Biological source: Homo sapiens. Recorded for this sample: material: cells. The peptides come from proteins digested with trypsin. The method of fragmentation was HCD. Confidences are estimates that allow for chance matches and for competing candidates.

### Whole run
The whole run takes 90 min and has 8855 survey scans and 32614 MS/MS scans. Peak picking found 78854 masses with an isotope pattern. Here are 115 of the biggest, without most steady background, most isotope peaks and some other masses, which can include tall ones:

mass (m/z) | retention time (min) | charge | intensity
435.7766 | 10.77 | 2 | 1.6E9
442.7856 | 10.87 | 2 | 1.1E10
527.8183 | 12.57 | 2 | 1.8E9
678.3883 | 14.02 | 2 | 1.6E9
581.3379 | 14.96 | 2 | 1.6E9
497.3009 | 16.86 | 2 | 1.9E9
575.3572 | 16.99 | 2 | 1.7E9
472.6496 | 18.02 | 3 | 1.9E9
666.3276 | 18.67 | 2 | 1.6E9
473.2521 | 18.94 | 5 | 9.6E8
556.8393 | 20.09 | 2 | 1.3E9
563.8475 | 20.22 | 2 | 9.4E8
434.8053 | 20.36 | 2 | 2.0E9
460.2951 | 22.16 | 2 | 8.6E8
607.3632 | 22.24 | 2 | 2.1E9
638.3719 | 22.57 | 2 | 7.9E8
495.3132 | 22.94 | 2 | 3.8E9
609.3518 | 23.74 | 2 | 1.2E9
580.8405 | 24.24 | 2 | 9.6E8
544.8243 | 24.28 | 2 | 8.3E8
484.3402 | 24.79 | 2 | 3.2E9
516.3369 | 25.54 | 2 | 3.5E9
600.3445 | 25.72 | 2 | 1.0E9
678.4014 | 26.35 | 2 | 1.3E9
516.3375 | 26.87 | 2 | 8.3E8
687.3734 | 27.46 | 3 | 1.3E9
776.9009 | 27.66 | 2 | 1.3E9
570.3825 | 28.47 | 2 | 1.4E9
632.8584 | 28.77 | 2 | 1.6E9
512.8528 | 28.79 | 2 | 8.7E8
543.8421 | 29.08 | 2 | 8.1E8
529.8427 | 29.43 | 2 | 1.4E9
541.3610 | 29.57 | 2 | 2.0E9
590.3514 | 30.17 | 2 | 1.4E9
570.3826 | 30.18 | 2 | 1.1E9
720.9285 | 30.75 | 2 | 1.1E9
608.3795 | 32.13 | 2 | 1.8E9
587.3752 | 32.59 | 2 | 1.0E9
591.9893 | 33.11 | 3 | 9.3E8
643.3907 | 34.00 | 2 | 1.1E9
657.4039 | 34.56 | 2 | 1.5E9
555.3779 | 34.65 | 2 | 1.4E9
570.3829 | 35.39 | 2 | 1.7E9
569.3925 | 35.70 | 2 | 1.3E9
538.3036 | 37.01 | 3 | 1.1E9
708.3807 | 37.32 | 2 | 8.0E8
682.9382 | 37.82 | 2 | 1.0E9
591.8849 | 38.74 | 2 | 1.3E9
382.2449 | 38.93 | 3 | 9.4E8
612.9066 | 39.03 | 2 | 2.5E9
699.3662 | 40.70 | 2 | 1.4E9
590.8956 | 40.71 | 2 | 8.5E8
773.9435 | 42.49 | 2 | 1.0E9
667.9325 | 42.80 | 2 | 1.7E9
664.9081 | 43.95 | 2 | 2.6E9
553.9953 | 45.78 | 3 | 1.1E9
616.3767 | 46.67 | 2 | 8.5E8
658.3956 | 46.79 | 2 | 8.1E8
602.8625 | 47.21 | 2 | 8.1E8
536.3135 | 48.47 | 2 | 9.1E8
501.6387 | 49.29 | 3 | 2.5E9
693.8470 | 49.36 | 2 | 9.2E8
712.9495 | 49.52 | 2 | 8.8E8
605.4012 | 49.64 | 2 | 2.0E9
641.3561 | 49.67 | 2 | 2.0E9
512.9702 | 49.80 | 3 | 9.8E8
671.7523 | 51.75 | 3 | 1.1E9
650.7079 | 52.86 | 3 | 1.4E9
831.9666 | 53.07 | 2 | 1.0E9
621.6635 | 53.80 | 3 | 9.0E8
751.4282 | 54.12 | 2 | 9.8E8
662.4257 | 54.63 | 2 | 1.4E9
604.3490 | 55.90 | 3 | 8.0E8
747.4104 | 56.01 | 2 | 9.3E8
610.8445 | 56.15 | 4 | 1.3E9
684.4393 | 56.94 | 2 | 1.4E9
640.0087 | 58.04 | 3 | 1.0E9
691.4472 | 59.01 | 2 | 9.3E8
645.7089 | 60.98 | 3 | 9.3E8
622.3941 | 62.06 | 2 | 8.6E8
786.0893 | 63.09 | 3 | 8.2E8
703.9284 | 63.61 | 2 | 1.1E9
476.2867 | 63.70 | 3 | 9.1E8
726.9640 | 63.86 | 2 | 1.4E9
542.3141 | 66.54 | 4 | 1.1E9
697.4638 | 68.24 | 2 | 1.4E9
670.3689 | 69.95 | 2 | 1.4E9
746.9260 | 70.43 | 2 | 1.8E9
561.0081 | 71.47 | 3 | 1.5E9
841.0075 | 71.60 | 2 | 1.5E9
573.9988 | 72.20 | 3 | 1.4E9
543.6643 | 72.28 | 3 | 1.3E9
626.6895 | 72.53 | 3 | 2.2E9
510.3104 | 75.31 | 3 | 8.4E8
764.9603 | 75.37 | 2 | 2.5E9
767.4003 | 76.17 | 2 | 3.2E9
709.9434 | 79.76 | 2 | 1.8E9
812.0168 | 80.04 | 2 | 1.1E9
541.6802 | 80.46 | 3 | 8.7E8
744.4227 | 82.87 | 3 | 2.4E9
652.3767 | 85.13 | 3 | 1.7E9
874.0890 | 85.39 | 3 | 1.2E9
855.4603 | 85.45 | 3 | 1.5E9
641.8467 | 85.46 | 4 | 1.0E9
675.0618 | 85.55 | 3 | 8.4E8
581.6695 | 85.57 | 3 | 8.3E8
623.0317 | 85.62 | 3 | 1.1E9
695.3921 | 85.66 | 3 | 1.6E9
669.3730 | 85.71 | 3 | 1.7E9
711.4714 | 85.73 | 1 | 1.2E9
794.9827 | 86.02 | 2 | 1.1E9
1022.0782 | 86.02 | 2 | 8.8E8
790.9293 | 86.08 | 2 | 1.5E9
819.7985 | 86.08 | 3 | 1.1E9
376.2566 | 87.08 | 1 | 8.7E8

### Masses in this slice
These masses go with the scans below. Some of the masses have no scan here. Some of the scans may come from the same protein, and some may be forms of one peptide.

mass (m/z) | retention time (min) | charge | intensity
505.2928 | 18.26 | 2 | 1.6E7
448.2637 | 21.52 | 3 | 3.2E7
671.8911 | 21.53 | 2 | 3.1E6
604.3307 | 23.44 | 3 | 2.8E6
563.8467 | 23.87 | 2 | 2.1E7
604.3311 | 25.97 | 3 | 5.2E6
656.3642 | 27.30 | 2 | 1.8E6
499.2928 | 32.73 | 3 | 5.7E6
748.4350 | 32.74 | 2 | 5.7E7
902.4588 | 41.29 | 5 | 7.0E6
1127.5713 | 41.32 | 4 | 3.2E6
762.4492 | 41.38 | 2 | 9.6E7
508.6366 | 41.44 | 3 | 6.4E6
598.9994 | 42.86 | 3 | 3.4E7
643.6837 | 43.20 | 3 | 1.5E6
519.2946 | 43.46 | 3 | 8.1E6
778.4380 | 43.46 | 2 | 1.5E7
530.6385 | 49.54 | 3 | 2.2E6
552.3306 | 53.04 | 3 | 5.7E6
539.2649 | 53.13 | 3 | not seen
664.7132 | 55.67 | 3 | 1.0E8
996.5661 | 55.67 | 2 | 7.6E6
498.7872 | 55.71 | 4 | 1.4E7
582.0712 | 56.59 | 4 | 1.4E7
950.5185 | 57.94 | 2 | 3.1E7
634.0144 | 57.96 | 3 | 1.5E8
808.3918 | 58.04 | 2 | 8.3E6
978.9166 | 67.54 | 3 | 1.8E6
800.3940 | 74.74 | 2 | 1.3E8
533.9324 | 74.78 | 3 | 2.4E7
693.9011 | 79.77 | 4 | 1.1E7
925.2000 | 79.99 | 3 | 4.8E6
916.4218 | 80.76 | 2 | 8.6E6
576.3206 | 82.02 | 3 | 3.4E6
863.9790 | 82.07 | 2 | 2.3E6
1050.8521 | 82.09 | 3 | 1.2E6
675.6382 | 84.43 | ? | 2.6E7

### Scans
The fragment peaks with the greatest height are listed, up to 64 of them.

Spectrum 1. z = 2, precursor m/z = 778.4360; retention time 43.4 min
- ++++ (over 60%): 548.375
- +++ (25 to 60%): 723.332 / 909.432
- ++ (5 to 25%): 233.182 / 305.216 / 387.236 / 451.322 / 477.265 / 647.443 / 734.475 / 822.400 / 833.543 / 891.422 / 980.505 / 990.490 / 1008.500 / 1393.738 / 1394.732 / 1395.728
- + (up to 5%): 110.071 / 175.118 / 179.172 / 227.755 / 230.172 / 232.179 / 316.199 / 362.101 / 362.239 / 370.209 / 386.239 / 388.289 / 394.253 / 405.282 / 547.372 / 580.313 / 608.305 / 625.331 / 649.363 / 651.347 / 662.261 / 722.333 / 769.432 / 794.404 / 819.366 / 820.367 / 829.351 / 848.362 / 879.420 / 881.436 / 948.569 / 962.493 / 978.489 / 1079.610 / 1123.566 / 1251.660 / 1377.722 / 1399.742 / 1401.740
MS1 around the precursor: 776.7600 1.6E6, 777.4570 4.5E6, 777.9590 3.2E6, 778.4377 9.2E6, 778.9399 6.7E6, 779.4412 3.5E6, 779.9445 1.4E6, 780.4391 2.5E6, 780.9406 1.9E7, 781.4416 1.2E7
Sequence: [TMTpro]-GDMDVSVPK[TMTpro]
Estimated confidence: 99%
From: Neuroblast differentiation-associated protein AHNAK (AHNAK, Q09666)
Identified fragments: 305.216 -> whole tag | 362.101 -> internal DMD | 362.239 -> b1 | 451.322 -> y1 | 477.265 -> b2 | 548.375 -> y2 | 580.313 -> a3 | 608.305 -> b3 | 647.443 -> y3 | 723.332 -> b4 | 734.475 -> y4 | 769.432 -> prec-H2O^2+ | 794.404 -> a5 | 822.400 -> b5 | 833.543 -> y5 | 881.436 -> a6 | 891.422 -> b6-H2O | 909.432 -> b6 | 948.569 -> y6 | 980.505 -> a7 | 990.490 -> b7-H2O | 1008.500 -> b7 | 1079.610 -> y7

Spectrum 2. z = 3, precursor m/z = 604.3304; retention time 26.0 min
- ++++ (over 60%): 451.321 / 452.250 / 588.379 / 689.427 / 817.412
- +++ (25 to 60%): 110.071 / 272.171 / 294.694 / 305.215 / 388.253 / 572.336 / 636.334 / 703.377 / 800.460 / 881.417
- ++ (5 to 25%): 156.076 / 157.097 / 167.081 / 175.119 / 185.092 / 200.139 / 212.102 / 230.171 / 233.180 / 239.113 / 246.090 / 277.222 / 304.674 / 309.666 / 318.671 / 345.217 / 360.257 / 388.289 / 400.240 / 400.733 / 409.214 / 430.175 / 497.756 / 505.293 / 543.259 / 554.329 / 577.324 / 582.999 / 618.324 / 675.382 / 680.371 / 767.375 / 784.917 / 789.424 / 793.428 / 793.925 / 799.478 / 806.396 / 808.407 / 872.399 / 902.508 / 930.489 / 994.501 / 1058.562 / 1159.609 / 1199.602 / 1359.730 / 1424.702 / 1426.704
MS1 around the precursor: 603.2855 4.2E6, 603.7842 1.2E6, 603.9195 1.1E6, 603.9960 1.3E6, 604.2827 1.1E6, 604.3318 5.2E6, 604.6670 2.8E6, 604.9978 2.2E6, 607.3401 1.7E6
Sequence: [TMTpro]-M[Oxidation]PSMNIQTHK[TMTpro]
Estimated confidence: 99%
From: Neuroblast differentiation-associated protein AHNAK (AHNAK, Q09666)
Identified fragments: 110.071 -> H immonium | 157.097 -> internal PS-CO | 167.081 -> internal PS-H2O | 185.092 -> internal PS | 239.113 -> internal TH | 246.090 -> internal MN | 294.694 -> y2^2+ | 305.215 -> whole tag | 345.217 -> y3^2+ | 400.240 -> y4-H2O^2+ | 400.733 -> y4-NH3^2+ | 430.175 -> internal PSMN | 451.321 -> y1 | 452.250 -> b1 | 543.259 -> internal PSMNI | 572.336 -> b3-CH4SO | 582.999 -> prec-CH4SO^3+ | 588.379 -> y2 | 618.324 -> b3-H2O | 636.334 -> b3 | 680.371 -> y9^2+ | 689.427 -> y3 | 703.377 -> b4-CH4SO | 767.375 -> b4 | 799.478 -> y4-H2O | 800.460 -> y4-NH3 | 881.417 -> b5 | 994.501 -> b6 | 1058.562 -> b7-CH4SO | 1159.609 -> b8-CH4SO | 1359.730 -> y9

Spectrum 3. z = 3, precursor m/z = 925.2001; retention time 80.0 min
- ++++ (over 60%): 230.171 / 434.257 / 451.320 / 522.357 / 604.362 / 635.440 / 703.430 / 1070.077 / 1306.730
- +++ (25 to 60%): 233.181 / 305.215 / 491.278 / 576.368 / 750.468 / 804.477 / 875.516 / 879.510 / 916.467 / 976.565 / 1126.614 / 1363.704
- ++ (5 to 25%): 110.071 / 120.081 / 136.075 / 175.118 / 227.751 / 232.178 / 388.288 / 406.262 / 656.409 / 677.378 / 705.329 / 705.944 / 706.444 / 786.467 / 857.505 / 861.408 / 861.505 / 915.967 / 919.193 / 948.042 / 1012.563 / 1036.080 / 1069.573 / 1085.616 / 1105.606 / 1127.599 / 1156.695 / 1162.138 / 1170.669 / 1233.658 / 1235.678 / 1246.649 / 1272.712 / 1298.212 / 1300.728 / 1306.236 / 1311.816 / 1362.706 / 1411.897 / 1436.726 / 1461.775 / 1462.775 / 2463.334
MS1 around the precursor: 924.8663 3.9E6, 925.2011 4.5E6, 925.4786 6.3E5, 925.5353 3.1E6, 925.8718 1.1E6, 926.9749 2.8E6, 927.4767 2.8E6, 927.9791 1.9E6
Sequence: [TMTpro]-EGIVTATEQEVK[TMTpro]EDIAK[TMTpro] selected as M+1
Estimated confidence: 65%
Alternative assignments: [TMTpro]-EGIVTATEQ[Deamidated]EVK[TMTpro]EDIAK[TMTpro] (20%)
Either deamidation, or the instrument picked a heavier isotope.
From: Heat shock protein 75 kDa, mitochondrial (TRAP1, Q12931)
Identified fragments for the leading candidate: 305.215 -> whole tag | 406.262 -> a1 | 434.257 -> b1 | 451.320 -> y1 | 491.278 -> b2 | 522.357 -> y2 | 576.368 -> a3 | 604.362 -> b3 | 635.440 -> y3 | 656.409 -> y6^2+ | 677.378 -> internal K[TMTpro]ED | 703.430 -> b4 | 705.944 -> y7^2+ | 706.444 -> y7^2+ isotope | 750.468 -> y4 | 786.467 -> b5-H2O | 804.477 -> b5 | 857.505 -> b6-H2O | 861.505 -> y5-H2O | 875.516 -> b6 | 879.510 -> y5 | 919.193 -> prec-NH3^3+ | 976.565 -> b7 | 1069.573 -> b14^2+ | 1070.077 -> b14^2+ isotope | 1105.606 -> b8 | 1233.658 -> b9 | 1311.816 -> y6 | 1362.706 -> b10 | 1363.704 -> b10 isotope | 1461.775 -> b11 | 1462.775 -> b11 isotope

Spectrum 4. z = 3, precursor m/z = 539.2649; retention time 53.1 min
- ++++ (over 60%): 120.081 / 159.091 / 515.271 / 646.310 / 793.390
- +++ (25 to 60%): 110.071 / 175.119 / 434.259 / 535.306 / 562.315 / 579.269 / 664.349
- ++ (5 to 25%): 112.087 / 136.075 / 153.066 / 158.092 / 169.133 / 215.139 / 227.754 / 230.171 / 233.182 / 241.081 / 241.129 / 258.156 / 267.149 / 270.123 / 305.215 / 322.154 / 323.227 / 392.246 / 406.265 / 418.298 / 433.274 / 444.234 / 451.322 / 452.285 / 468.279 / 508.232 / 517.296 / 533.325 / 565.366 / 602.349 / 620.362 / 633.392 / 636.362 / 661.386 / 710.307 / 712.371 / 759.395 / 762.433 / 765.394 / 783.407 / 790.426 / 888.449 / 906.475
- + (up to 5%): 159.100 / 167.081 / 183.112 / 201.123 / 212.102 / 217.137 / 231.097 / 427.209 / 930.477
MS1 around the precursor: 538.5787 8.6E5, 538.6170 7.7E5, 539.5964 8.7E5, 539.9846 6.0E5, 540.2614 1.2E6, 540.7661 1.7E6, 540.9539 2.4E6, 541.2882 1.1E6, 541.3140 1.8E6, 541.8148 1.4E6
Sequence: [TMTpro]-ETEELMAWM[Oxidation]R
Estimated confidence: 99%
From: Heat shock protein 75 kDa, mitochondrial (TRAP1, Q12931)
Identified fragments: 112.087 -> R-NH3 immonium | 153.066 -> y2-NH3^2+ | 158.092 -> y1-NH3 | 159.091 -> W immonium | 175.119 -> y1 | 231.097 -> internal TE | 258.156 -> y2-CH4SO | 305.215 -> whole tag | 322.154 -> y2 | 406.265 -> a1 | 434.259 -> b1 | 444.234 -> y3-CH4SO | 508.232 -> y3 | 515.271 -> y4-CH4SO | 517.296 -> b2-H2O | 535.306 -> b2 | 579.269 -> y4 | 636.362 -> a3 | 646.310 -> y5-CH4SO | 664.349 -> b3 | 710.307 -> y5 | 759.395 -> y6-CH4SO | 765.394 -> a4 | 793.390 -> b4 | 906.475 -> b5

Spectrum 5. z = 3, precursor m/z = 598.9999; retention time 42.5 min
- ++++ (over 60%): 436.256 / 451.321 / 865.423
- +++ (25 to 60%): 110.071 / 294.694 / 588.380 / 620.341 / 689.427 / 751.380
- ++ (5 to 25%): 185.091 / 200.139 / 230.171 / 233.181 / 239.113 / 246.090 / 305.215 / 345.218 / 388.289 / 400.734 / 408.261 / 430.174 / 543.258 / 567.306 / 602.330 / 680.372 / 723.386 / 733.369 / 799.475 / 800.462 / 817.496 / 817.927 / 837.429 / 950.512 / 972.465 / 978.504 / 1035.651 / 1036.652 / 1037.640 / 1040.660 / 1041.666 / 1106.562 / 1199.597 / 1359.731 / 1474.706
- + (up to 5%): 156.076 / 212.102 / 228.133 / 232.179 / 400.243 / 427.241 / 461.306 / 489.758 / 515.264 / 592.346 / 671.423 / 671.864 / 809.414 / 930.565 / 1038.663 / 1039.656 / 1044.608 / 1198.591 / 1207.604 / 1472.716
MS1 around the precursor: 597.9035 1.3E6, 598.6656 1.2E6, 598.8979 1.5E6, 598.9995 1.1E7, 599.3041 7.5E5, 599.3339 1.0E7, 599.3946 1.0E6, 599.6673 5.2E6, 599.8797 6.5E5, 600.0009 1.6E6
Against scan 2, the neutral mass is about 15.99 Da lighter. Recurring here: scan 2's y1, y2, y2^2+, y3, y3^2+, y9 and y9^2+. Shifted by that mass: scan 2's b1 to 436.256, b3 to 620.341, b4 to 751.380, b5 to 865.423, b6 to 978.504.
Sequence: [TMTpro]-MPSMNIQTHK[TMTpro]
Estimated confidence: 99%
From: Neuroblast differentiation-associated protein AHNAK (AHNAK, Q09666)
Identified fragments: 110.071 -> H immonium | 185.091 -> internal PS | 200.139 -> internal NI-CO | 228.133 -> internal NI | 239.113 -> internal TH | 246.090 -> internal MN | 294.694 -> y2^2+ | 305.215 -> whole tag | 345.218 -> y3^2+ | 400.243 -> y4-H2O^2+ | 400.734 -> y4-NH3^2+ | 408.261 -> a1 | 430.174 -> internal PSMN | 436.256 -> b1 | 451.321 -> y1 | 543.258 -> internal PSMNI | 588.380 -> y2 | 592.346 -> a3 | 602.330 -> b3-H2O | 620.341 -> b3 | 671.423 -> y3-H2O | 671.864 -> y9-NH3^2+ | 680.372 -> y9^2+ | 689.427 -> y3 | 723.386 -> a4 | 733.369 -> b4-H2O | 751.380 -> b4 | 799.475 -> y4-H2O | 800.462 -> y4-NH3 | 817.496 -> y4 | 837.429 -> a5 | 865.423 -> b5 | 930.565 -> y5 | 950.512 -> a6 | 978.504 -> b6 | 1044.608 -> y6 | 1106.562 -> b7 | 1207.604 -> b8 | 1359.731 -> y9

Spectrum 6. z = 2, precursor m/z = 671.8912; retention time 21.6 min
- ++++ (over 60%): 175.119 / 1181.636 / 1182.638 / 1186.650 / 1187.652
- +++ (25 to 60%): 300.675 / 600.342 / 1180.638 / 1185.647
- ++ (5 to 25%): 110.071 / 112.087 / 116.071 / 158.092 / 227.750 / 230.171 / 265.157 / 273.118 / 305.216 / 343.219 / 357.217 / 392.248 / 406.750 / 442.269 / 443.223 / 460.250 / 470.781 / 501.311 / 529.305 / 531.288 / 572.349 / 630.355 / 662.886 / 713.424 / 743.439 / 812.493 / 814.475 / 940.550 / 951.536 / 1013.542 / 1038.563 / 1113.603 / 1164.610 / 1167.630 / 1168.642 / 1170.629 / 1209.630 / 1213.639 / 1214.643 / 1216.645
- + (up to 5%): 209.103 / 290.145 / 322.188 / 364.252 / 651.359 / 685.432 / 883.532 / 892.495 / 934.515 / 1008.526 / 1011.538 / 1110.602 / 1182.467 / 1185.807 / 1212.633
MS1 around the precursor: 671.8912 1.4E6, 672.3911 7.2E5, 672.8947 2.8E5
Sequence: [TMTpro]-SHALVAGIDR
Estimated confidence: 99%
From: Large ribosomal subunit protein eL27 (RPL27, P61353)
Identified fragments: 110.071 -> H immonium | 112.087 -> R-NH3 immonium | 158.092 -> y1-NH3 | 175.119 -> y1 | 273.118 -> y2-NH3 | 290.145 -> y2 | 305.216 -> whole tag | 322.188 -> internal HAL | 364.252 -> a1 | 392.248 -> b1 | 406.750 -> b5^2+ | 442.269 -> b6^2+ | 443.223 -> y4-NH3 | 460.250 -> y4 | 470.781 -> b7^2+ | 501.311 -> a2 | 529.305 -> b2 | 531.288 -> y5 | 572.349 -> a3 | 600.342 -> b3 | 630.355 -> y6 | 662.886 -> prec-H2O^2+ | 685.432 -> a4 | 713.424 -> b4 | 743.439 -> y7 | 812.493 -> b5 | 814.475 -> y8 | 883.532 -> b6 | 934.515 -> y9-NH3 | 940.550 -> b7 | 951.536 -> y9

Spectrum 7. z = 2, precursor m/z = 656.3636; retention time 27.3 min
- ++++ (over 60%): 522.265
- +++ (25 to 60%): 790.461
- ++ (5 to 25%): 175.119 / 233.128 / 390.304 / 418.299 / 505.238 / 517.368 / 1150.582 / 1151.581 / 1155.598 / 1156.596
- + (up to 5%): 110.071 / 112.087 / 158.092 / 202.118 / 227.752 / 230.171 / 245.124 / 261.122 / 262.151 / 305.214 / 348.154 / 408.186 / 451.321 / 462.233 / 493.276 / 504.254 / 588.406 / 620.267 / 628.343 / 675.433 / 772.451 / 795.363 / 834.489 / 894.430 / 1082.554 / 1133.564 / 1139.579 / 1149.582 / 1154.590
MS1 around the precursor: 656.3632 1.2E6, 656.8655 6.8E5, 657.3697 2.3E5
Sequence: [TMTpro]-IVASDPYSR
Estimated confidence: 99%
From: E3 ubiquitin-protein ligase HECTD1 (HECTD1, Q9ULT8)
Identified fragments: 112.087 -> R-NH3 immonium | 158.092 -> y1-NH3 | 175.119 -> y1 | 233.128 -> internal PY-CO | 245.124 -> y2-NH3 | 261.122 -> internal PY | 262.151 -> y2 | 305.214 -> whole tag | 348.154 -> internal PYS | 390.304 -> a1 | 408.186 -> y3-NH3 | 418.299 -> b1 | 504.254 -> y4-H2O | 505.238 -> y4-NH3 | 517.368 -> b2 | 522.265 -> y4 | 588.406 -> b3 | 620.267 -> y5-NH3 | 675.433 -> b4 | 772.451 -> b5-H2O | 790.461 -> b5 | 795.363 -> y7 | 894.430 -> y8

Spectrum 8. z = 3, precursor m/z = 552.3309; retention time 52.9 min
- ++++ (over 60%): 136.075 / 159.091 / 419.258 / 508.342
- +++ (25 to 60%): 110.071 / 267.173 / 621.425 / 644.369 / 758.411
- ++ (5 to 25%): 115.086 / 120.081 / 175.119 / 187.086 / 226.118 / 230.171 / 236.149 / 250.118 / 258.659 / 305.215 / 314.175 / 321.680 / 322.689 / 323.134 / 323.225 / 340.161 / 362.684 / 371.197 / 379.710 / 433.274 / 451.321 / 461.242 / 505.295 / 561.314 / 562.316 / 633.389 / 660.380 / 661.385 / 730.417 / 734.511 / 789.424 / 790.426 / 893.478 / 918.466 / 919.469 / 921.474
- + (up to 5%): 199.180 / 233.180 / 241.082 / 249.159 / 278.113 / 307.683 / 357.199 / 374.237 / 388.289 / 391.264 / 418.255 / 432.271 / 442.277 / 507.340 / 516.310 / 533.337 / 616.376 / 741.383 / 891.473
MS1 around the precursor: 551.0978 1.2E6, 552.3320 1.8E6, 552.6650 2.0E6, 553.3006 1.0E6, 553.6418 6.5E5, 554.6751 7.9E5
Sequence: [TMTpro]-NPQNYLLGK[TMTpro]
Estimated confidence: 99%
From: Ras-associated and pleckstrin homology domains-containing protein 1 (RAPH1, Q70E73)
Identified fragments: 136.075 -> Y immonium | 226.118 -> internal PQ | 250.118 -> internal NY-CO | 278.113 -> internal NY | 305.215 -> whole tag | 340.161 -> internal PQN | 391.264 -> a1 | 419.258 -> b1 | 451.321 -> y1 | 508.342 -> y2 | 516.310 -> b2 | 616.376 -> a3 | 621.425 -> y3 | 644.369 -> b3 | 730.417 -> a4 | 734.511 -> y4 | 741.383 -> b4-NH3 | 758.411 -> b4 | 893.478 -> a5 | 921.474 -> b5

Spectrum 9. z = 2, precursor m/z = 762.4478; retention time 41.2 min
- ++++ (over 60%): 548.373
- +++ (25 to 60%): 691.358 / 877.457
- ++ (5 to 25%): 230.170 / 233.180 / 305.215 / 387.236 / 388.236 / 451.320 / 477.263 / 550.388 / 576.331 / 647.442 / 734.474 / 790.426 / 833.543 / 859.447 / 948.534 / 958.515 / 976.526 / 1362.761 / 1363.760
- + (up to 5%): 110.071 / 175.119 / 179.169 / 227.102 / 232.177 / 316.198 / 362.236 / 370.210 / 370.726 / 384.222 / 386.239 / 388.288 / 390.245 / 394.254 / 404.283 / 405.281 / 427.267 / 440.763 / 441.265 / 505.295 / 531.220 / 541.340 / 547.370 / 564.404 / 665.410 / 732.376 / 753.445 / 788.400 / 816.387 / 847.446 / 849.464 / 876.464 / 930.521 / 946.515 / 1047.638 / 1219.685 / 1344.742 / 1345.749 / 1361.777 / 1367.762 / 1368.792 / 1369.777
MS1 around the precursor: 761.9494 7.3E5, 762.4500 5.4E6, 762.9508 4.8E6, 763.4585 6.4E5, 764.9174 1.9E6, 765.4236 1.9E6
Sequence: [TMTpro]-GDVDVSVPK[TMTpro]
Estimated confidence: 99%
From: Neuroblast differentiation-associated protein AHNAK (AHNAK, Q09666)
Identified fragments: 305.215 -> whole tag | 362.236 -> b1 | 451.320 -> y1 | 477.263 -> b2 | 548.373 -> y2 | 576.331 -> b3 | 647.442 -> y3 | 691.358 -> b4 | 734.474 -> y4 | 753.445 -> prec-H2O^2+ | 790.426 -> b5 | 833.543 -> y5 | 849.464 -> a6 | 859.447 -> b6-H2O | 877.457 -> b6 | 948.534 -> a7 | 958.515 -> b7-H2O | 976.526 -> b7 | 1047.638 -> y7

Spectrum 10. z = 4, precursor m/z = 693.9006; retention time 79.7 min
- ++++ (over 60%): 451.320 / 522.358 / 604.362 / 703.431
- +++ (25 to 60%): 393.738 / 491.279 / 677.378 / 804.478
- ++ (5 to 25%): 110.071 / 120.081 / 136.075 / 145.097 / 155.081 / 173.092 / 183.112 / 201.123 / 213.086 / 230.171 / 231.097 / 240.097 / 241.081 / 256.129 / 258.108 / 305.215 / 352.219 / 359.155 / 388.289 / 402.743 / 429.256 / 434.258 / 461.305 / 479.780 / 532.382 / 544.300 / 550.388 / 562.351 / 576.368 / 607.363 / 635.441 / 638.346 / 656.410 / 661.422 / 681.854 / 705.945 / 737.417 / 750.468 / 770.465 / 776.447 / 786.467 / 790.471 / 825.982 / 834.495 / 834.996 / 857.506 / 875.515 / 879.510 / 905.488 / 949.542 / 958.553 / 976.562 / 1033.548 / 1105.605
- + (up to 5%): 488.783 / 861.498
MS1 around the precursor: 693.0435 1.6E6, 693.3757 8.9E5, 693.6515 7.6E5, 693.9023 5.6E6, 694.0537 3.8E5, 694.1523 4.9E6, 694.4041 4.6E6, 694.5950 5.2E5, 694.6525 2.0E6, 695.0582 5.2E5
Sequence: [TMTpro]-EGIVTATEQEVK[TMTpro]EDIAK[TMTpro]
Estimated confidence: 99%
From: Heat shock protein 75 kDa, mitochondrial (TRAP1, Q12931)
Identified fragments: 145.097 -> internal TA-CO | 155.081 -> internal TA-H2O | 173.092 -> internal TA | 183.112 -> internal VT-H2O | 201.123 -> internal VT | 213.086 -> internal TE-H2O | 231.097 -> internal TE | 240.097 -> internal EQ-H2O | 258.108 -> internal EQ | 305.215 -> whole tag | 359.155 -> internal TEQ | 434.258 -> b1 | 451.320 -> y1 | 491.279 -> b2 | 522.358 -> y2 | 532.382 -> internal VK[TMTpro] | 562.351 -> internal K[TMTpro]E | 576.368 -> a3 | 604.362 -> b3 | 635.441 -> y3 | 656.410 -> y6^2+ | 661.422 -> internal EVK[TMTpro] | 677.378 -> internal K[TMTpro]ED | 703.431 -> b4 | 705.945 -> y7^2+ | 750.468 -> y4 | 770.465 -> y8^2+ | 776.447 -> internal VK[TMTpro]ED | 786.467 -> b5-H2O | 804.478 -> b5 | 825.982 -> y9-NH3^2+ | 834.495 -> y9^2+ | 834.996 -> y9^2+ isotope | 857.506 -> b6-H2O | 861.498 -> y5-H2O | 875.515 -> b6 | 879.510 -> y5 | 949.542 -> y11^2+ | 958.553 -> b7-H2O | 976.562 -> b7 | 1105.605 -> b8

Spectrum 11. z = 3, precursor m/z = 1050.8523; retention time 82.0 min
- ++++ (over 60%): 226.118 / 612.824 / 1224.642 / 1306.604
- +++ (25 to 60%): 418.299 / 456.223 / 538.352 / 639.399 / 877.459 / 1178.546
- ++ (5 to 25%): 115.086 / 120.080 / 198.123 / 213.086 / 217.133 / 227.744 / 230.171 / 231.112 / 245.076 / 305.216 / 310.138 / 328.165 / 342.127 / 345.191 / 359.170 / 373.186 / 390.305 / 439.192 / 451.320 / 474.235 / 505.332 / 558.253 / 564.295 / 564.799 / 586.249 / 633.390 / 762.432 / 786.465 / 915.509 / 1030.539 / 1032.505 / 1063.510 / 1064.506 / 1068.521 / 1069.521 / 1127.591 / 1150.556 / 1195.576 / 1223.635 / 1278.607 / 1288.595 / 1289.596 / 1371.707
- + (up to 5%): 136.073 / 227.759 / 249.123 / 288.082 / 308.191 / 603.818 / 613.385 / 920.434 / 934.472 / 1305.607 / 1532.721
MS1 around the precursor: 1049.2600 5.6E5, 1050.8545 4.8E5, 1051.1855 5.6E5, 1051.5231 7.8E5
Sequence: [TMTpro]-ISQEDGDEQPQFTFPPDEFTSK[TMTpro]
Estimated confidence: 99%
From: E3 ubiquitin-protein ligase HECTD1 (HECTD1, Q9ULT8)
Identified fragments: 120.080 -> F immonium | 198.123 -> internal QP-CO | 213.086 -> internal PD | 226.118 -> internal QP | 231.112 -> internal FT-H2O | 245.076 -> internal ED | 249.123 -> internal FT | 288.082 -> internal DGD | 305.216 -> whole tag | 310.138 -> internal PPD | 342.127 -> internal PDE | 373.186 -> internal PQF | 390.305 -> a1 | 418.299 -> b1 | 451.320 -> y1 | 474.235 -> internal PQFT | 505.332 -> b2 | 538.352 -> y2 | 564.295 -> y7^2+ | 564.799 -> y7^2+ isotope | 586.249 -> internal PPDEF | 603.818 -> y8-H2O^2+ | 612.824 -> y8^2+ | 633.390 -> b3 | 639.399 -> y3 | 762.432 -> b4 | 786.465 -> y4 | 877.459 -> b5 | 915.509 -> y5 | 934.472 -> b6 | 1030.539 -> y6 | 1127.591 -> y7 | 1150.556 -> a8 | 1178.546 -> b8 | 1224.642 -> y8 | 1278.607 -> a9 | 1288.595 -> b9-H2O | 1289.596 -> b9-H2O isotope | 1306.604 -> b9 | 1371.707 -> y9

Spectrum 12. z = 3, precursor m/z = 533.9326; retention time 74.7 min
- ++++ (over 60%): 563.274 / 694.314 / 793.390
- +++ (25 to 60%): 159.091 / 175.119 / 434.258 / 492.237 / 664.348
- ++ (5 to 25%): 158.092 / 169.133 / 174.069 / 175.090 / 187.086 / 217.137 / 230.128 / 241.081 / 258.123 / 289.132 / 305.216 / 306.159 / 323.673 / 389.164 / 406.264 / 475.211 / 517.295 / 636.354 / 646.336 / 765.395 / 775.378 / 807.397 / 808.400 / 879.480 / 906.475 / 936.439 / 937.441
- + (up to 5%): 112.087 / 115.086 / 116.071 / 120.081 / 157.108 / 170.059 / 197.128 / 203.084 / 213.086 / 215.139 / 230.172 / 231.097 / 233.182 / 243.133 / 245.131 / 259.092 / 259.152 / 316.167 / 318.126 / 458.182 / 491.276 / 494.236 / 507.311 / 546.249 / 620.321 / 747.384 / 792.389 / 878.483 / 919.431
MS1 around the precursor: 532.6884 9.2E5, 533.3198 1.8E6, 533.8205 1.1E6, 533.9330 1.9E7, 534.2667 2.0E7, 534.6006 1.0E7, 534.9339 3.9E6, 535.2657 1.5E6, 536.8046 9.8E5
Relative to scan 4, this peptide measures about 16.00 Da lighter. The peaks in common include scan 4's b1, b3, b4, b5 and y1. Shifted by that mass: scan 4's y2 to 306.159, y3 to 492.237, y4 to 563.274, y5 to 694.314.
Sequence: [TMTpro]-ETEELMAWMR
Estimated confidence: 99%
From: Heat shock protein 75 kDa, mitochondrial (TRAP1, Q12931)
Identified fragments: 112.087 -> R-NH3 immonium | 157.108 -> y1-H2O | 158.092 -> y1-NH3 | 159.091 -> W immonium | 175.090 -> internal MA-CO | 175.119 -> y1 | 203.084 -> internal MA | 213.086 -> internal TE-H2O | 215.139 -> internal EL-CO | 217.137 -> internal LM-CO | 230.128 -> internal AW-CO | 231.097 -> internal TE | 241.081 -> internal EE-H2O | 243.133 -> internal EL | 245.131 -> internal LM | 258.123 -> internal AW | 259.092 -> internal EE | 289.132 -> y2-NH3 | 305.216 -> whole tag | 306.159 -> y2 | 316.167 -> internal LMA | 318.126 -> internal WM | 389.164 -> internal MAW | 406.264 -> a1 | 434.258 -> b1 | 475.211 -> y3-NH3 | 492.237 -> y3 | 507.311 -> a2 | 517.295 -> b2-H2O | 546.249 -> y4-NH3 | 563.274 -> y4 | 636.354 -> a3 | 646.336 -> b3-H2O | 664.348 -> b3 | 694.314 -> y5 | 765.395 -> a4 | 775.378 -> b4-H2O | 793.390 -> b4 | 807.397 -> y6 | 878.483 -> a5 | 879.480 -> a5 isotope | 906.475 -> b5 | 936.439 -> y7

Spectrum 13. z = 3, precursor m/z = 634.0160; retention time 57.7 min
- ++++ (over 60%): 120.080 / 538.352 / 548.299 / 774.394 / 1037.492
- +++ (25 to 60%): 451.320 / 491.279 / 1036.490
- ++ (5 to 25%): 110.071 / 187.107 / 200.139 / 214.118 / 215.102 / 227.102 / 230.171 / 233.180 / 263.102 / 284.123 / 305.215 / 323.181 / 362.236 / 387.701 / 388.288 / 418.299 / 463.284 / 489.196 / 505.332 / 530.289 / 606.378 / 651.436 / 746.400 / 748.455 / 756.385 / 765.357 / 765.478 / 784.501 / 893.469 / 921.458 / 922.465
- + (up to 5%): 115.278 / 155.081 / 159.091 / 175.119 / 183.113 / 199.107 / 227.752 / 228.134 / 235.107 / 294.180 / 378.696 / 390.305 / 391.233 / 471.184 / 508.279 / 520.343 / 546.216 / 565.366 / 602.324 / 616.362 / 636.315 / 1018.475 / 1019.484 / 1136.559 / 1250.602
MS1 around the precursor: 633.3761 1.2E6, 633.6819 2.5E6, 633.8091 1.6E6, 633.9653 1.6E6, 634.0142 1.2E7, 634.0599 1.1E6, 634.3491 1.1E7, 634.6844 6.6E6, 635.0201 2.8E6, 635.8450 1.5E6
Sequence: [TMTpro]-GEGPEFDVNLSK[TMTpro]
Estimated confidence: 99%
From: Neuroblast differentiation-associated protein AHNAK (AHNAK, Q09666)
Identified fragments: 120.080 -> F immonium | 155.081 -> internal GP | 187.107 -> internal DV-CO | 199.107 -> internal PE-CO | 200.139 -> internal NL-CO | 214.118 -> internal VN | 215.102 -> internal DV | 227.102 -> internal PE | 228.134 -> internal NL | 235.107 -> internal FD-CO | 263.102 -> internal FD | 284.123 -> internal EGP | 305.215 -> whole tag | 362.236 -> b1 | 451.320 -> y1 | 463.284 -> a2 | 489.196 -> internal PEFD | 491.279 -> b2 | 520.343 -> y2-H2O | 530.289 -> b3-H2O | 538.352 -> y2 | 548.299 -> b3 | 651.436 -> y3 | 746.400 -> a5 | 748.455 -> y4-NH3 | 756.385 -> b5-H2O | 765.478 -> y4 | 774.394 -> b5 | 893.469 -> a6 | 921.458 -> b6 | 1018.475 -> b7-H2O | 1036.490 -> b7 | 1037.492 -> b7 isotope

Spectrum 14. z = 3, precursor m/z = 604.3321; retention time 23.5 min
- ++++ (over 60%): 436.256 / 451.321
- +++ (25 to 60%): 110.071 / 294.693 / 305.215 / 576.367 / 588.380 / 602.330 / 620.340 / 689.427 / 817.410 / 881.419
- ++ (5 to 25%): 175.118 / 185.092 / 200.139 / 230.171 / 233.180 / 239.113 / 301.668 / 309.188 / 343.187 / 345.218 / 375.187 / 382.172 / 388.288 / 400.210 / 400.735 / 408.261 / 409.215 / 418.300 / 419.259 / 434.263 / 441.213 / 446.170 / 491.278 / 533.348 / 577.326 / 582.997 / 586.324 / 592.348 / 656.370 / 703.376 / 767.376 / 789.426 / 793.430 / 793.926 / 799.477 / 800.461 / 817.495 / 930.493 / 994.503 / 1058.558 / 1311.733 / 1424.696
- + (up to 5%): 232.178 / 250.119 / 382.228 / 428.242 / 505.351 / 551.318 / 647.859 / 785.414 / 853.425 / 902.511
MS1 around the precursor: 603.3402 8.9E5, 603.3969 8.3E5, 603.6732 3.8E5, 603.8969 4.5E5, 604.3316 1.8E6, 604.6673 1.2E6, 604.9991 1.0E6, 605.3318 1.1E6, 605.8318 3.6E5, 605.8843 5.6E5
Same precursor as scan 2, but 3 min earlier. A modification may sit on another residue here, which would move the fragments between the two sites. The peaks in common include scan 2's b4, b5, b6, y1, y2, y2^2+, y3 and y3^2+.
Sequence: [TMTpro]-MPSM[Oxidation]NIQTHK[TMTpro]
Estimated confidence: 99%
From: Neuroblast differentiation-associated protein AHNAK (AHNAK, Q09666)
Identified fragments: 110.071 -> H immonium | 185.092 -> internal PS | 239.113 -> internal TH | 294.693 -> y2^2+ | 305.215 -> whole tag | 345.218 -> y3^2+ | 400.735 -> y4-NH3^2+ | 408.261 -> a1 | 436.256 -> b1 | 446.170 -> internal PSM[Oxidation]N | 451.321 -> y1 | 582.997 -> prec-CH4SO^3+ | 588.380 -> y2 | 592.348 -> a3 | 602.330 -> b3-H2O | 620.340 -> b3 | 689.427 -> y3 | 703.376 -> b4-CH4SO | 767.376 -> b4 | 799.477 -> y4-H2O | 800.461 -> y4-NH3 | 853.425 -> a5 | 881.419 -> b5 | 994.503 -> b6 | 1058.558 -> b7-CH4SO | 1311.733 -> y9-CH4SO

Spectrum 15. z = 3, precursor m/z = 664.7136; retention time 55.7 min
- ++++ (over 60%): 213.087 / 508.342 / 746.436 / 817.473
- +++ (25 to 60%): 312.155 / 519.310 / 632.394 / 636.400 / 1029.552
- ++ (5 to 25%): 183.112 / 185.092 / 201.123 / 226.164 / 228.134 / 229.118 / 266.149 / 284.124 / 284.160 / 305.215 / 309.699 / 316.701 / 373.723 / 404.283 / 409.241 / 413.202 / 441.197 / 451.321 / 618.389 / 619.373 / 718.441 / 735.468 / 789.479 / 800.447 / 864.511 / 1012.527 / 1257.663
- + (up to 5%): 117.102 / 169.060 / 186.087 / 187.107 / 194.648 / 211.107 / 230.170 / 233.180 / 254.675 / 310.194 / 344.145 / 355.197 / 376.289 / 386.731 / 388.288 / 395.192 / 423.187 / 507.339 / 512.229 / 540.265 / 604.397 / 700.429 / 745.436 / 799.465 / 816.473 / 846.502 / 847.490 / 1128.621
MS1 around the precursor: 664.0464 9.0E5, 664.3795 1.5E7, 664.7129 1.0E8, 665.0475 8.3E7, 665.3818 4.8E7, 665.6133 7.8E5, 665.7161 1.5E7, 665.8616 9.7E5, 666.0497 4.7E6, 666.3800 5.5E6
Sequence: [TMTpro]-VDINAPDVEVQGK[TMTpro]
Estimated confidence: 99%
From: Neuroblast differentiation-associated protein AHNAK (AHNAK, Q09666)
Identified fragments: 185.092 -> internal PD-CO | 186.087 -> internal NA | 201.123 -> internal DI-CO | 213.087 -> internal PD | 226.164 -> y1^2+ | 228.134 -> internal IN | 229.118 -> internal DI | 254.675 -> y2^2+ | 284.124 -> internal APD | 305.215 -> whole tag | 310.194 -> y3-NH3^2+ | 312.155 -> internal PDV | 344.145 -> internal DVE | 376.289 -> a1 | 404.283 -> b1 | 441.197 -> internal PDVE | 451.321 -> y1 | 508.342 -> y2 | 519.310 -> b2 | 540.265 -> internal PDVEV | 604.397 -> a3 | 618.389 -> y3-H2O | 619.373 -> y3-NH3 | 632.394 -> b3 | 636.400 -> y3 | 718.441 -> y4-NH3 | 735.468 -> y4 | 746.436 -> b4 | 789.479 -> a5 | 799.465 -> b5-H2O | 800.447 -> b5-NH3 | 817.473 -> b5 | 846.502 -> y5-H2O | 847.490 -> y5-NH3 | 864.511 -> y5 | 1012.527 -> b7-NH3 | 1029.552 -> b7 | 1128.621 -> b8 | 1257.663 -> b9

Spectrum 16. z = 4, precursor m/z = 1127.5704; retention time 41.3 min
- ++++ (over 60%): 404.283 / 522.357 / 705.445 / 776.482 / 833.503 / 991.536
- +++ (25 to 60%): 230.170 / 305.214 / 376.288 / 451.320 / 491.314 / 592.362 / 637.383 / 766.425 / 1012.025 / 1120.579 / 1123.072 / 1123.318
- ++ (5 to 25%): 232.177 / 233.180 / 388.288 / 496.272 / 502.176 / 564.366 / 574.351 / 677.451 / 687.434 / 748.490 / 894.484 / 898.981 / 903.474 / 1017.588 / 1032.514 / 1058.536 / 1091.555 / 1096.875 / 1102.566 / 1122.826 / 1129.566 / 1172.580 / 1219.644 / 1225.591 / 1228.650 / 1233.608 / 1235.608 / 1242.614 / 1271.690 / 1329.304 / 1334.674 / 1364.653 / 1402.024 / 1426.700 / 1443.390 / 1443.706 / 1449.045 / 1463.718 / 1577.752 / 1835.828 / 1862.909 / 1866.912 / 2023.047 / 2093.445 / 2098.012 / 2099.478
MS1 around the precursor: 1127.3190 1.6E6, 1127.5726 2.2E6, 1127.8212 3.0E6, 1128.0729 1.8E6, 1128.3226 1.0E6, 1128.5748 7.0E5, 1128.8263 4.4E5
Sequence: [TMTpro]-VSTLAGPSSDDENEEESK[TMTpro]PEK[TMTpro]EDEPQEDAK[TMTpro] selected as M+1
Estimated confidence: 99%
From: E3 ubiquitin-protein ligase HECTD1 (HECTD1, Q9ULT8)
Identified fragments: 305.214 -> whole tag | 376.288 -> a1 | 404.283 -> b1 | 451.320 -> y1 | 491.314 -> b2 | 496.272 -> y6^2+ | 502.176 -> internal ENEE | 522.357 -> y2 | 564.366 -> a3 | 574.351 -> b3-H2O | 592.362 -> b3 | 637.383 -> y3 | 677.451 -> a4 | 687.434 -> b4-H2O | 705.445 -> b4 | 748.490 -> a5 | 766.425 -> y4 | 776.482 -> b5 | 833.503 -> b6 | 894.484 -> y5 | 898.981 -> y10^2+ | 903.474 -> internal PEK[TMTpro]ED | 991.536 -> y6 | 1012.025 -> y12^2+ | 1017.588 -> b8 | 1032.514 -> internal PEK[TMTpro]EDE | 1102.566 -> y7-H2O | 1120.579 -> y7 | 1122.826 -> prec-H2O^4+ | 1123.072 -> prec-NH3^4+ | 1123.318 -> prec-NH3^4+ isotope | 1129.566 -> b23^3+ | 1172.580 -> b24^3+ | 1219.644 -> b10 | 1233.608 -> b18-H2O^2+ | 1235.608 -> y8 | 1242.614 -> b18^2+ | 1271.690 -> y14^2+ | 1334.674 -> b11 | 1364.653 -> y9 | 1463.718 -> b12 | 1577.752 -> b13 | 1835.828 -> b15 | 2023.047 -> y12

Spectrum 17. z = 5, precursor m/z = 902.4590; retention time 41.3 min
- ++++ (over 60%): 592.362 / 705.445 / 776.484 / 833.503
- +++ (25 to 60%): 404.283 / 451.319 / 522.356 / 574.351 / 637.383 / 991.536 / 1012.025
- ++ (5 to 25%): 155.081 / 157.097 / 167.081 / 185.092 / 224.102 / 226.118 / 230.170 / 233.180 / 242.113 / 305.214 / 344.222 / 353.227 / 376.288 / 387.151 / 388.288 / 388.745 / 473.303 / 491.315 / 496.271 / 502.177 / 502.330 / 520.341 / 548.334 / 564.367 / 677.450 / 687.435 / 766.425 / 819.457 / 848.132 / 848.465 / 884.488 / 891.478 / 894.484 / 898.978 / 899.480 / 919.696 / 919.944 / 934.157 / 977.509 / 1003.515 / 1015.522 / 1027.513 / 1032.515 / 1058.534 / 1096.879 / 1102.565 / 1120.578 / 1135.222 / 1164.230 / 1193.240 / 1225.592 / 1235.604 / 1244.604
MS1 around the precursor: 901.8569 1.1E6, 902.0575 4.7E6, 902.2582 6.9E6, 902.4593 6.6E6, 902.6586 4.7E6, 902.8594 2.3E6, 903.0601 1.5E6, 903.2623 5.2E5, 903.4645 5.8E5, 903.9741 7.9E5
Sequence: [TMTpro]-VSTLAGPSSDDENEEESK[TMTpro]PEK[TMTpro]EDEPQEDAK[TMTpro] selected as M+2
Estimated confidence: 90%
Alternative assignments: [TMTpro]-VSTLAGPSSDDEN[Deamidated]EEESK[TMTpro]PEK[TMTpro]EDEPQEDAK[TMTpro] selected as M+1 (5%)
Either deamidation, or the instrument picked a heavier isotope.
From: E3 ubiquitin-protein ligase HECTD1 (HECTD1, Q9ULT8)
Identified fragments for the leading candidate: 155.081 -> internal GP | 157.097 -> internal PS-CO | 167.081 -> internal PS-H2O | 185.092 -> internal PS | 224.102 -> internal GPS-H2O | 226.118 -> internal PQ | 242.113 -> internal GPS | 305.214 -> whole tag | 376.288 -> a1 | 387.151 -> internal PSSD | 404.283 -> b1 | 451.319 -> y1 | 473.303 -> b2-H2O | 491.315 -> b2 | 496.271 -> y6^2+ | 502.177 -> internal ENEE | 502.330 -> internal SK[TMTpro]-H2O | 520.341 -> internal SK[TMTpro] | 522.356 -> y2 | 564.367 -> a3 | 574.351 -> b3-H2O | 592.362 -> b3 | 637.383 -> y3 | 677.450 -> a4 | 687.435 -> b4-H2O | 705.445 -> b4 | 766.425 -> y4 | 776.484 -> b5 | 833.503 -> b6 | 848.132 -> y14^3+ | 848.465 -> y14^3+ isotope | 894.484 -> y5 | 898.978 -> y10^2+ | 899.480 -> y10^2+ isotope | 934.157 -> y16^3+ | 991.536 -> y6 | 1003.515 -> y12-NH3^2+ | 1012.025 -> y12^2+ | 1032.515 -> internal PEK[TMTpro]EDE | 1102.565 -> y7-H2O | 1120.578 -> y7 | 1235.604 -> y8

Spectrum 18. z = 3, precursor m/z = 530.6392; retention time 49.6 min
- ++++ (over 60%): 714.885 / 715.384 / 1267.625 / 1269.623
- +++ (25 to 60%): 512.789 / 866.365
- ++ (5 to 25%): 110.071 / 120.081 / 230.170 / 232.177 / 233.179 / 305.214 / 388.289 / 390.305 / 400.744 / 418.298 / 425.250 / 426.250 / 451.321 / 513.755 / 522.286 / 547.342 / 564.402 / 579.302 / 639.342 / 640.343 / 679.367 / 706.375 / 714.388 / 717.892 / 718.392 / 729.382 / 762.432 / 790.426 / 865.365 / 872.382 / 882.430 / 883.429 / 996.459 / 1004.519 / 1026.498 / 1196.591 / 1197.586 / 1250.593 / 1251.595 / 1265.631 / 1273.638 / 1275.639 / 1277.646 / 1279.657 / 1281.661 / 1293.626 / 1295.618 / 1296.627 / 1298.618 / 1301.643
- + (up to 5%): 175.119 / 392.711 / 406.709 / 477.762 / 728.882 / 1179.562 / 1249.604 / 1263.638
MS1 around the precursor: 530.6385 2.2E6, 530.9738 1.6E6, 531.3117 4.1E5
Sequence: not identified

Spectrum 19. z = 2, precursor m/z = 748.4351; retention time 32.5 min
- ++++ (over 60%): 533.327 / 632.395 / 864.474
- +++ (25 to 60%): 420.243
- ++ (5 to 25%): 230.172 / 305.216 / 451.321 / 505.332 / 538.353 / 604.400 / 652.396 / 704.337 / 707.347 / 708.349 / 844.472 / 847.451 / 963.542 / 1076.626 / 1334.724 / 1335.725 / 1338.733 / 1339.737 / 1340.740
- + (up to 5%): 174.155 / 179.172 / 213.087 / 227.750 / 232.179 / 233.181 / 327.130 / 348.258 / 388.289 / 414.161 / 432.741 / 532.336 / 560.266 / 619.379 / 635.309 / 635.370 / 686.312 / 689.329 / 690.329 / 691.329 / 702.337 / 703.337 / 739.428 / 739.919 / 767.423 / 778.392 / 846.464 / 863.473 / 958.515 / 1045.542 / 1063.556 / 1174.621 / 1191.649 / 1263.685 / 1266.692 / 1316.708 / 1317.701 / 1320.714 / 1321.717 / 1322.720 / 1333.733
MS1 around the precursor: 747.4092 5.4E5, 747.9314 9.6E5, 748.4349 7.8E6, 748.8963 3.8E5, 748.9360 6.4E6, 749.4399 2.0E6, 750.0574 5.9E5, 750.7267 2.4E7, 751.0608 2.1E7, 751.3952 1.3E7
Sequence: [TMTpro]-DLVPDNSK[TMTpro]
Estimated confidence: 99%
From: RNA transcription, translation and transport factor protein (RTRAF, Q9Y224)
Identified fragments: 213.087 -> internal PD | 305.216 -> whole tag | 327.130 -> internal PDN | 414.161 -> internal PDNS | 420.243 -> b1 | 432.741 -> y5^2+ | 451.321 -> y1 | 505.332 -> a2 | 533.327 -> b2 | 538.353 -> y2 | 604.400 -> a3 | 632.395 -> b3 | 635.370 -> y3-NH3 | 652.396 -> y3 | 739.428 -> prec-H2O^2+ | 739.919 -> prec-NH3^2+ | 767.423 -> y4 | 844.472 -> b5 | 846.464 -> y5-H2O | 847.451 -> y5-NH3 | 864.474 -> y5 | 958.515 -> b6 | 963.542 -> y6 | 1045.542 -> b7 | 1076.626 -> y7

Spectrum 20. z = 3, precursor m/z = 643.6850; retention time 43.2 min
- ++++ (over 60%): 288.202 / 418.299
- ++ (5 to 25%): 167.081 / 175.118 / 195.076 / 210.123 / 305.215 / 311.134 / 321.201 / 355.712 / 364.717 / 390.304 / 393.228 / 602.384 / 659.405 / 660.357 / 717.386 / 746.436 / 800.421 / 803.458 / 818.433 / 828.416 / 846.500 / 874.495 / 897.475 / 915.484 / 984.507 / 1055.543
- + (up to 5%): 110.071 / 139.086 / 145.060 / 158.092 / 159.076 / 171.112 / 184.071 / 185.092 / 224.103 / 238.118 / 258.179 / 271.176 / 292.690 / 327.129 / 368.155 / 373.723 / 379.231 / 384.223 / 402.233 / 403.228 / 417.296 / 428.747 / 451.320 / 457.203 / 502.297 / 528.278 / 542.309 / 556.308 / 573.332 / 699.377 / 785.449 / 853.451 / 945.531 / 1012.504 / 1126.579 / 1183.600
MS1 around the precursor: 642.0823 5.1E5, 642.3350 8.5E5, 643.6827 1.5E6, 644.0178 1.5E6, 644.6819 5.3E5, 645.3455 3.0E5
Sequence: none found

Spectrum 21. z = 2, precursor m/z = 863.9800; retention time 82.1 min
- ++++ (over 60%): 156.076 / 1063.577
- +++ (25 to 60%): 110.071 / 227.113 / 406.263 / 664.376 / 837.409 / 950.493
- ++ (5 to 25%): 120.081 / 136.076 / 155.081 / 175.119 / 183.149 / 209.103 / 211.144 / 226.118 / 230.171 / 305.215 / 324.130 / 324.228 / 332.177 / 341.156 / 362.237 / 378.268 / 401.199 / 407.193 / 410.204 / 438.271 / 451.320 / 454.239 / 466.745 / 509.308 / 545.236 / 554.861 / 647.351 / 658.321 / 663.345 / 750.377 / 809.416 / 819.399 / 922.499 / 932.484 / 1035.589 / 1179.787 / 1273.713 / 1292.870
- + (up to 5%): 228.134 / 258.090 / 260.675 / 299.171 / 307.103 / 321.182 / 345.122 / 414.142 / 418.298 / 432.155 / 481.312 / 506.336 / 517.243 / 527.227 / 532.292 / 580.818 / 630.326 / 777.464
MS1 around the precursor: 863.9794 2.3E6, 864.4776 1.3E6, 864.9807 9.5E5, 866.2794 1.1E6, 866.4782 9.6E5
Sequence: [TMTpro]-TPC[Carbamidomethyl]SSLLPLLNAH
Estimated confidence: 99%
From: SPATS2-like protein (SPATS2L, Q9NUQ6)
Identified fragments: 110.071 -> H immonium | 156.076 -> y1 | 183.149 -> internal LP-CO | 209.103 -> y2-H2O | 211.144 -> internal LP | 227.113 -> y2 | 228.134 -> internal LN | 258.090 -> internal PC[Carbamidomethyl] | 299.171 -> internal LNA | 305.215 -> whole tag | 324.130 -> y3-NH3 | 324.228 -> internal LLP | 341.156 -> y3 | 345.122 -> internal PC[Carbamidomethyl]S | 378.268 -> a1 | 406.263 -> b1 | 432.155 -> internal PC[Carbamidomethyl]SS | 438.271 -> internal PLLN | 454.239 -> y4 | 509.308 -> internal PLLNA | 545.236 -> internal PC[Carbamidomethyl]SSL | 647.351 -> y6-NH3 | 658.321 -> internal PC[Carbamidomethyl]SSLL | 663.345 -> b3 | 664.376 -> y6 | 750.377 -> b4 | 777.464 -> y7 | 809.416 -> a5 | 819.399 -> b5-H2O | 837.409 -> b5 | 922.499 -> a6 | 932.484 -> b6-H2O | 950.493 -> b6 | 1063.577 -> b7 | 1273.713 -> b9

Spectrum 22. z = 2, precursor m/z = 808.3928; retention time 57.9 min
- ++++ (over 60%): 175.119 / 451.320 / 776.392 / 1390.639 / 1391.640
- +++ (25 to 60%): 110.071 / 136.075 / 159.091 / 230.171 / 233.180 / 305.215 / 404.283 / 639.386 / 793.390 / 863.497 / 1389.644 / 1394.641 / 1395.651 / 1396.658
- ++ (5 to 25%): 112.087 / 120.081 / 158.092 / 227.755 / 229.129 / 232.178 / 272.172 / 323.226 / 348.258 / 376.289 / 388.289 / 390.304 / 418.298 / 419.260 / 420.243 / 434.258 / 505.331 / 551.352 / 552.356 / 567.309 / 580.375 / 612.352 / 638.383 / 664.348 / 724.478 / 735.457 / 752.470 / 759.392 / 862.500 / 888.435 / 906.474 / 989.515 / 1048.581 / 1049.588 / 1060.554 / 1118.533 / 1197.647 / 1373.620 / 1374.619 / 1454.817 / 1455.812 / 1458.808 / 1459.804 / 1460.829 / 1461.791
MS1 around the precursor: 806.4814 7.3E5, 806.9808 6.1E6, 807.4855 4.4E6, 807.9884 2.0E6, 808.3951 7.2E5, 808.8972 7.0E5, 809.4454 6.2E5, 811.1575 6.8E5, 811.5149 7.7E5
The same neutral mass as scan 4, in a different charge state, but 5 min later. A modification may sit on another residue here, which would move the fragments between the two sites. Recurring here: that scan's b1, b3, b4, b5 and y1.
Sequence: [TMTpro]-ETEELM[Oxidation]AWMR
Estimated confidence: 70%
Alternative assignments: [TMTpro]-ETEELMAWM[Oxidation]R (20%)
The doubt is over which residue is modified.
From: Heat shock protein 75 kDa, mitochondrial (TRAP1, Q12931)
Identified fragments for the leading candidate: 112.087 -> R-NH3 immonium | 158.092 -> y1-NH3 | 159.091 -> W immonium | 175.119 -> y1 | 305.215 -> whole tag | 434.258 -> b1 | 664.348 -> b3 | 759.392 -> y6-CH4SO | 776.392 -> prec-CH4SO^2+ | 793.390 -> b4 | 888.435 -> y7-CH4SO | 906.474 -> b5 | 989.515 -> b6-CH4SO | 1060.554 -> b7-CH4SO | 1118.533 -> y9-CH4SO

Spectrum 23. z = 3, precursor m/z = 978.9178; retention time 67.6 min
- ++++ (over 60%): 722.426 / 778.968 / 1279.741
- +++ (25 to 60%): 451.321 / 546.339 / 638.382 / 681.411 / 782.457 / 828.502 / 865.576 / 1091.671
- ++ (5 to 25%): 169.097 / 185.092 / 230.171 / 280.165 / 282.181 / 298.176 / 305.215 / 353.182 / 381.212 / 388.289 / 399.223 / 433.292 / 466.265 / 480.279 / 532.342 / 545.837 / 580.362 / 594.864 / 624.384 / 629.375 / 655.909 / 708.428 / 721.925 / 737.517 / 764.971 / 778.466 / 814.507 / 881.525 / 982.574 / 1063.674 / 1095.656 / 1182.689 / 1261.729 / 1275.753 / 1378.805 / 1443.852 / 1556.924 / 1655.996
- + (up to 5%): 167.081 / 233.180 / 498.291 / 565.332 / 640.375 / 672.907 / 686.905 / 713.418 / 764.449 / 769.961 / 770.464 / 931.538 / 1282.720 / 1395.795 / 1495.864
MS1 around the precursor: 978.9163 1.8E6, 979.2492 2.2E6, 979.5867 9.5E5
Sequence: [TMTpro]-K[TMTpro]QPEPSPALVPSLTVTTEK[TMTpro]
Estimated confidence: 99%
From: Protein AF-10 (MLLT10, P55197)
Identified fragments: 167.081 -> internal PS-H2O | 169.097 -> internal PA | 185.092 -> internal PS | 280.165 -> internal PSL-H2O | 282.181 -> internal PAL | 298.176 -> internal PSL | 305.215 -> whole tag | 353.182 -> internal PSPA | 399.223 -> internal PSLT | 433.292 -> b2^2+ | 451.321 -> y1 | 466.265 -> internal PSPAL | 498.291 -> internal PSLTV | 546.339 -> b4^2+ | 565.332 -> internal PSPALV | 580.362 -> y2 | 594.864 -> b5^2+ | 629.375 -> b6-H2O^2+ | 638.382 -> b6^2+ | 640.375 -> y9^2+ | 681.411 -> y3 | 686.905 -> b7^2+ | 713.418 -> b8-H2O^2+ | 722.426 -> b8^2+ | 737.517 -> b1 | 764.449 -> y4-H2O | 769.961 -> b9-H2O^2+ | 770.464 -> b9-H2O^2+ isotope | 778.968 -> b9^2+ | 782.457 -> y4 | 828.502 -> b10^2+ | 865.576 -> b2 | 881.525 -> y5 | 982.574 -> y6 | 1063.674 -> a4 | 1091.671 -> b4 | 1095.656 -> y7 | 1182.689 -> y8 | 1261.729 -> y9-H2O | 1275.753 -> b6 | 1279.741 -> y9 | 1378.805 -> y10 | 1443.852 -> b8 | 1556.924 -> b9 | 1655.996 -> b10

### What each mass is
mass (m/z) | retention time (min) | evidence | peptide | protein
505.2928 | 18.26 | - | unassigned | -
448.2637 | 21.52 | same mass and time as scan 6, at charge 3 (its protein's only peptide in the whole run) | [TMTpro]-SHALVAGIDR | RPL27 (rests on one peptide)
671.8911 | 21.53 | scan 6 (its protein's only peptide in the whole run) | [TMTpro]-SHALVAGIDR | RPL27 (rests on one peptide)
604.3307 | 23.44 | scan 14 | [TMTpro]-MPSM[Oxidation]NIQTHK[TMTpro] | AHNAK
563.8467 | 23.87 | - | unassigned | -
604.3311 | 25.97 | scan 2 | [TMTpro]-M[Oxidation]PSMNIQTHK[TMTpro] | AHNAK
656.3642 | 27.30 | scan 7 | [TMTpro]-IVASDPYSR | HECTD1
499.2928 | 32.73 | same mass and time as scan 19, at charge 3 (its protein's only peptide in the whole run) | [TMTpro]-DLVPDNSK[TMTpro] | RTRAF (rests on one peptide)
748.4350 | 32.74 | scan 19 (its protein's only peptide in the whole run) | [TMTpro]-DLVPDNSK[TMTpro] | RTRAF (rests on one peptide)
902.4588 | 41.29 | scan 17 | [TMTpro]-VSTLAGPSSDDENEEESK[TMTpro]PEK[TMTpro]EDEPQEDAK[TMTpro] selected as M+2 | HECTD1
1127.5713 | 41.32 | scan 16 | [TMTpro]-VSTLAGPSSDDENEEESK[TMTpro]PEK[TMTpro]EDEPQEDAK[TMTpro] selected as M+1 | HECTD1
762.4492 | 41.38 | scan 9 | [TMTpro]-GDVDVSVPK[TMTpro] | AHNAK
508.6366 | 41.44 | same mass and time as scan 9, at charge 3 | [TMTpro]-GDVDVSVPK[TMTpro] | AHNAK
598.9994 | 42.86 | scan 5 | [TMTpro]-MPSMNIQTHK[TMTpro] | AHNAK
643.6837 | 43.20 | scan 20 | unassigned | -
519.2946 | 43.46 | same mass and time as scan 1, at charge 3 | [TMTpro]-GDMDVSVPK[TMTpro] | AHNAK
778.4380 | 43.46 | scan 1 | [TMTpro]-GDMDVSVPK[TMTpro] | AHNAK
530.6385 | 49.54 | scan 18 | unassigned | -
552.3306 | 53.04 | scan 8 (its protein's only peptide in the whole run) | [TMTpro]-NPQNYLLGK[TMTpro] | RAPH1 (rests on one peptide)
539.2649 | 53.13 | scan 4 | [TMTpro]-ETEELMAWM[Oxidation]R | TRAP1
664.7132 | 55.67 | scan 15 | [TMTpro]-VDINAPDVEVQGK[TMTpro] | AHNAK
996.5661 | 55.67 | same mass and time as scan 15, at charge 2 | [TMTpro]-VDINAPDVEVQGK[TMTpro] | AHNAK
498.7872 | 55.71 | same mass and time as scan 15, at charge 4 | [TMTpro]-VDINAPDVEVQGK[TMTpro] | AHNAK
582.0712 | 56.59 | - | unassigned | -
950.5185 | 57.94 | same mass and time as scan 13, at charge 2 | [TMTpro]-GEGPEFDVNLSK[TMTpro] | AHNAK
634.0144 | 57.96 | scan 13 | [TMTpro]-GEGPEFDVNLSK[TMTpro] | AHNAK
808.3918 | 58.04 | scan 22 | [TMTpro]-ETEELM[Oxidation]AWMR (site uncertain) | TRAP1
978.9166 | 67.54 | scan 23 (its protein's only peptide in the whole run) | [TMTpro]-K[TMTpro]QPEPSPALVPSLTVTTEK[TMTpro] | MLLT10 (rests on one peptide)
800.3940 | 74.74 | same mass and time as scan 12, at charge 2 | [TMTpro]-ETEELMAWMR | TRAP1
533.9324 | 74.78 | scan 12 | [TMTpro]-ETEELMAWMR | TRAP1
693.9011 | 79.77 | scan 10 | [TMTpro]-EGIVTATEQEVK[TMTpro]EDIAK[TMTpro] | TRAP1
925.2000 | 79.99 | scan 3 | [TMTpro]-EGIVTATEQEVK[TMTpro]EDIAK[TMTpro] selected as M+1 (uncertain) | TRAP1
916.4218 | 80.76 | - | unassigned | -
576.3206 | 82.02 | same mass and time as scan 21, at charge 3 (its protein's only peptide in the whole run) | [TMTpro]-TPC[Carbamidomethyl]SSLLPLLNAH | SPATS2L (rests on one peptide)
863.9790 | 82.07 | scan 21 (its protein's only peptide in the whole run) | [TMTpro]-TPC[Carbamidomethyl]SSLLPLLNAH | SPATS2L (rests on one peptide)
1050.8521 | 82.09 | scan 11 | [TMTpro]-ISQEDGDEQPQFTFPPDEFTSK[TMTpro] | HECTD1
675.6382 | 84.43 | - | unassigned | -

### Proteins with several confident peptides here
- Scans 1, 2, 5, 9, 13, 14 and 15: 5 peptides of Neuroblast differentiation-associated protein AHNAK (AHNAK, Q09666). These scans cover residues 1013-1024, 1211-1219, 1569-1578, 1669-1677 and 3385-3397 of its 5890 residues.
- Scans 3, 4, 10, 12 and 22: 2 peptides of Heat shock protein 75 kDa, mitochondrial (TRAP1, Q12931). These scans cover residues 450-466 and 578-587 of its 704 residues.
- Scans 7, 11, 16 and 17: 3 peptides of E3 ubiquitin-protein ligase HECTD1 (HECTD1, Q9ULT8). These scans cover residues 624-653 and 2009-2039 of its 2610 residues.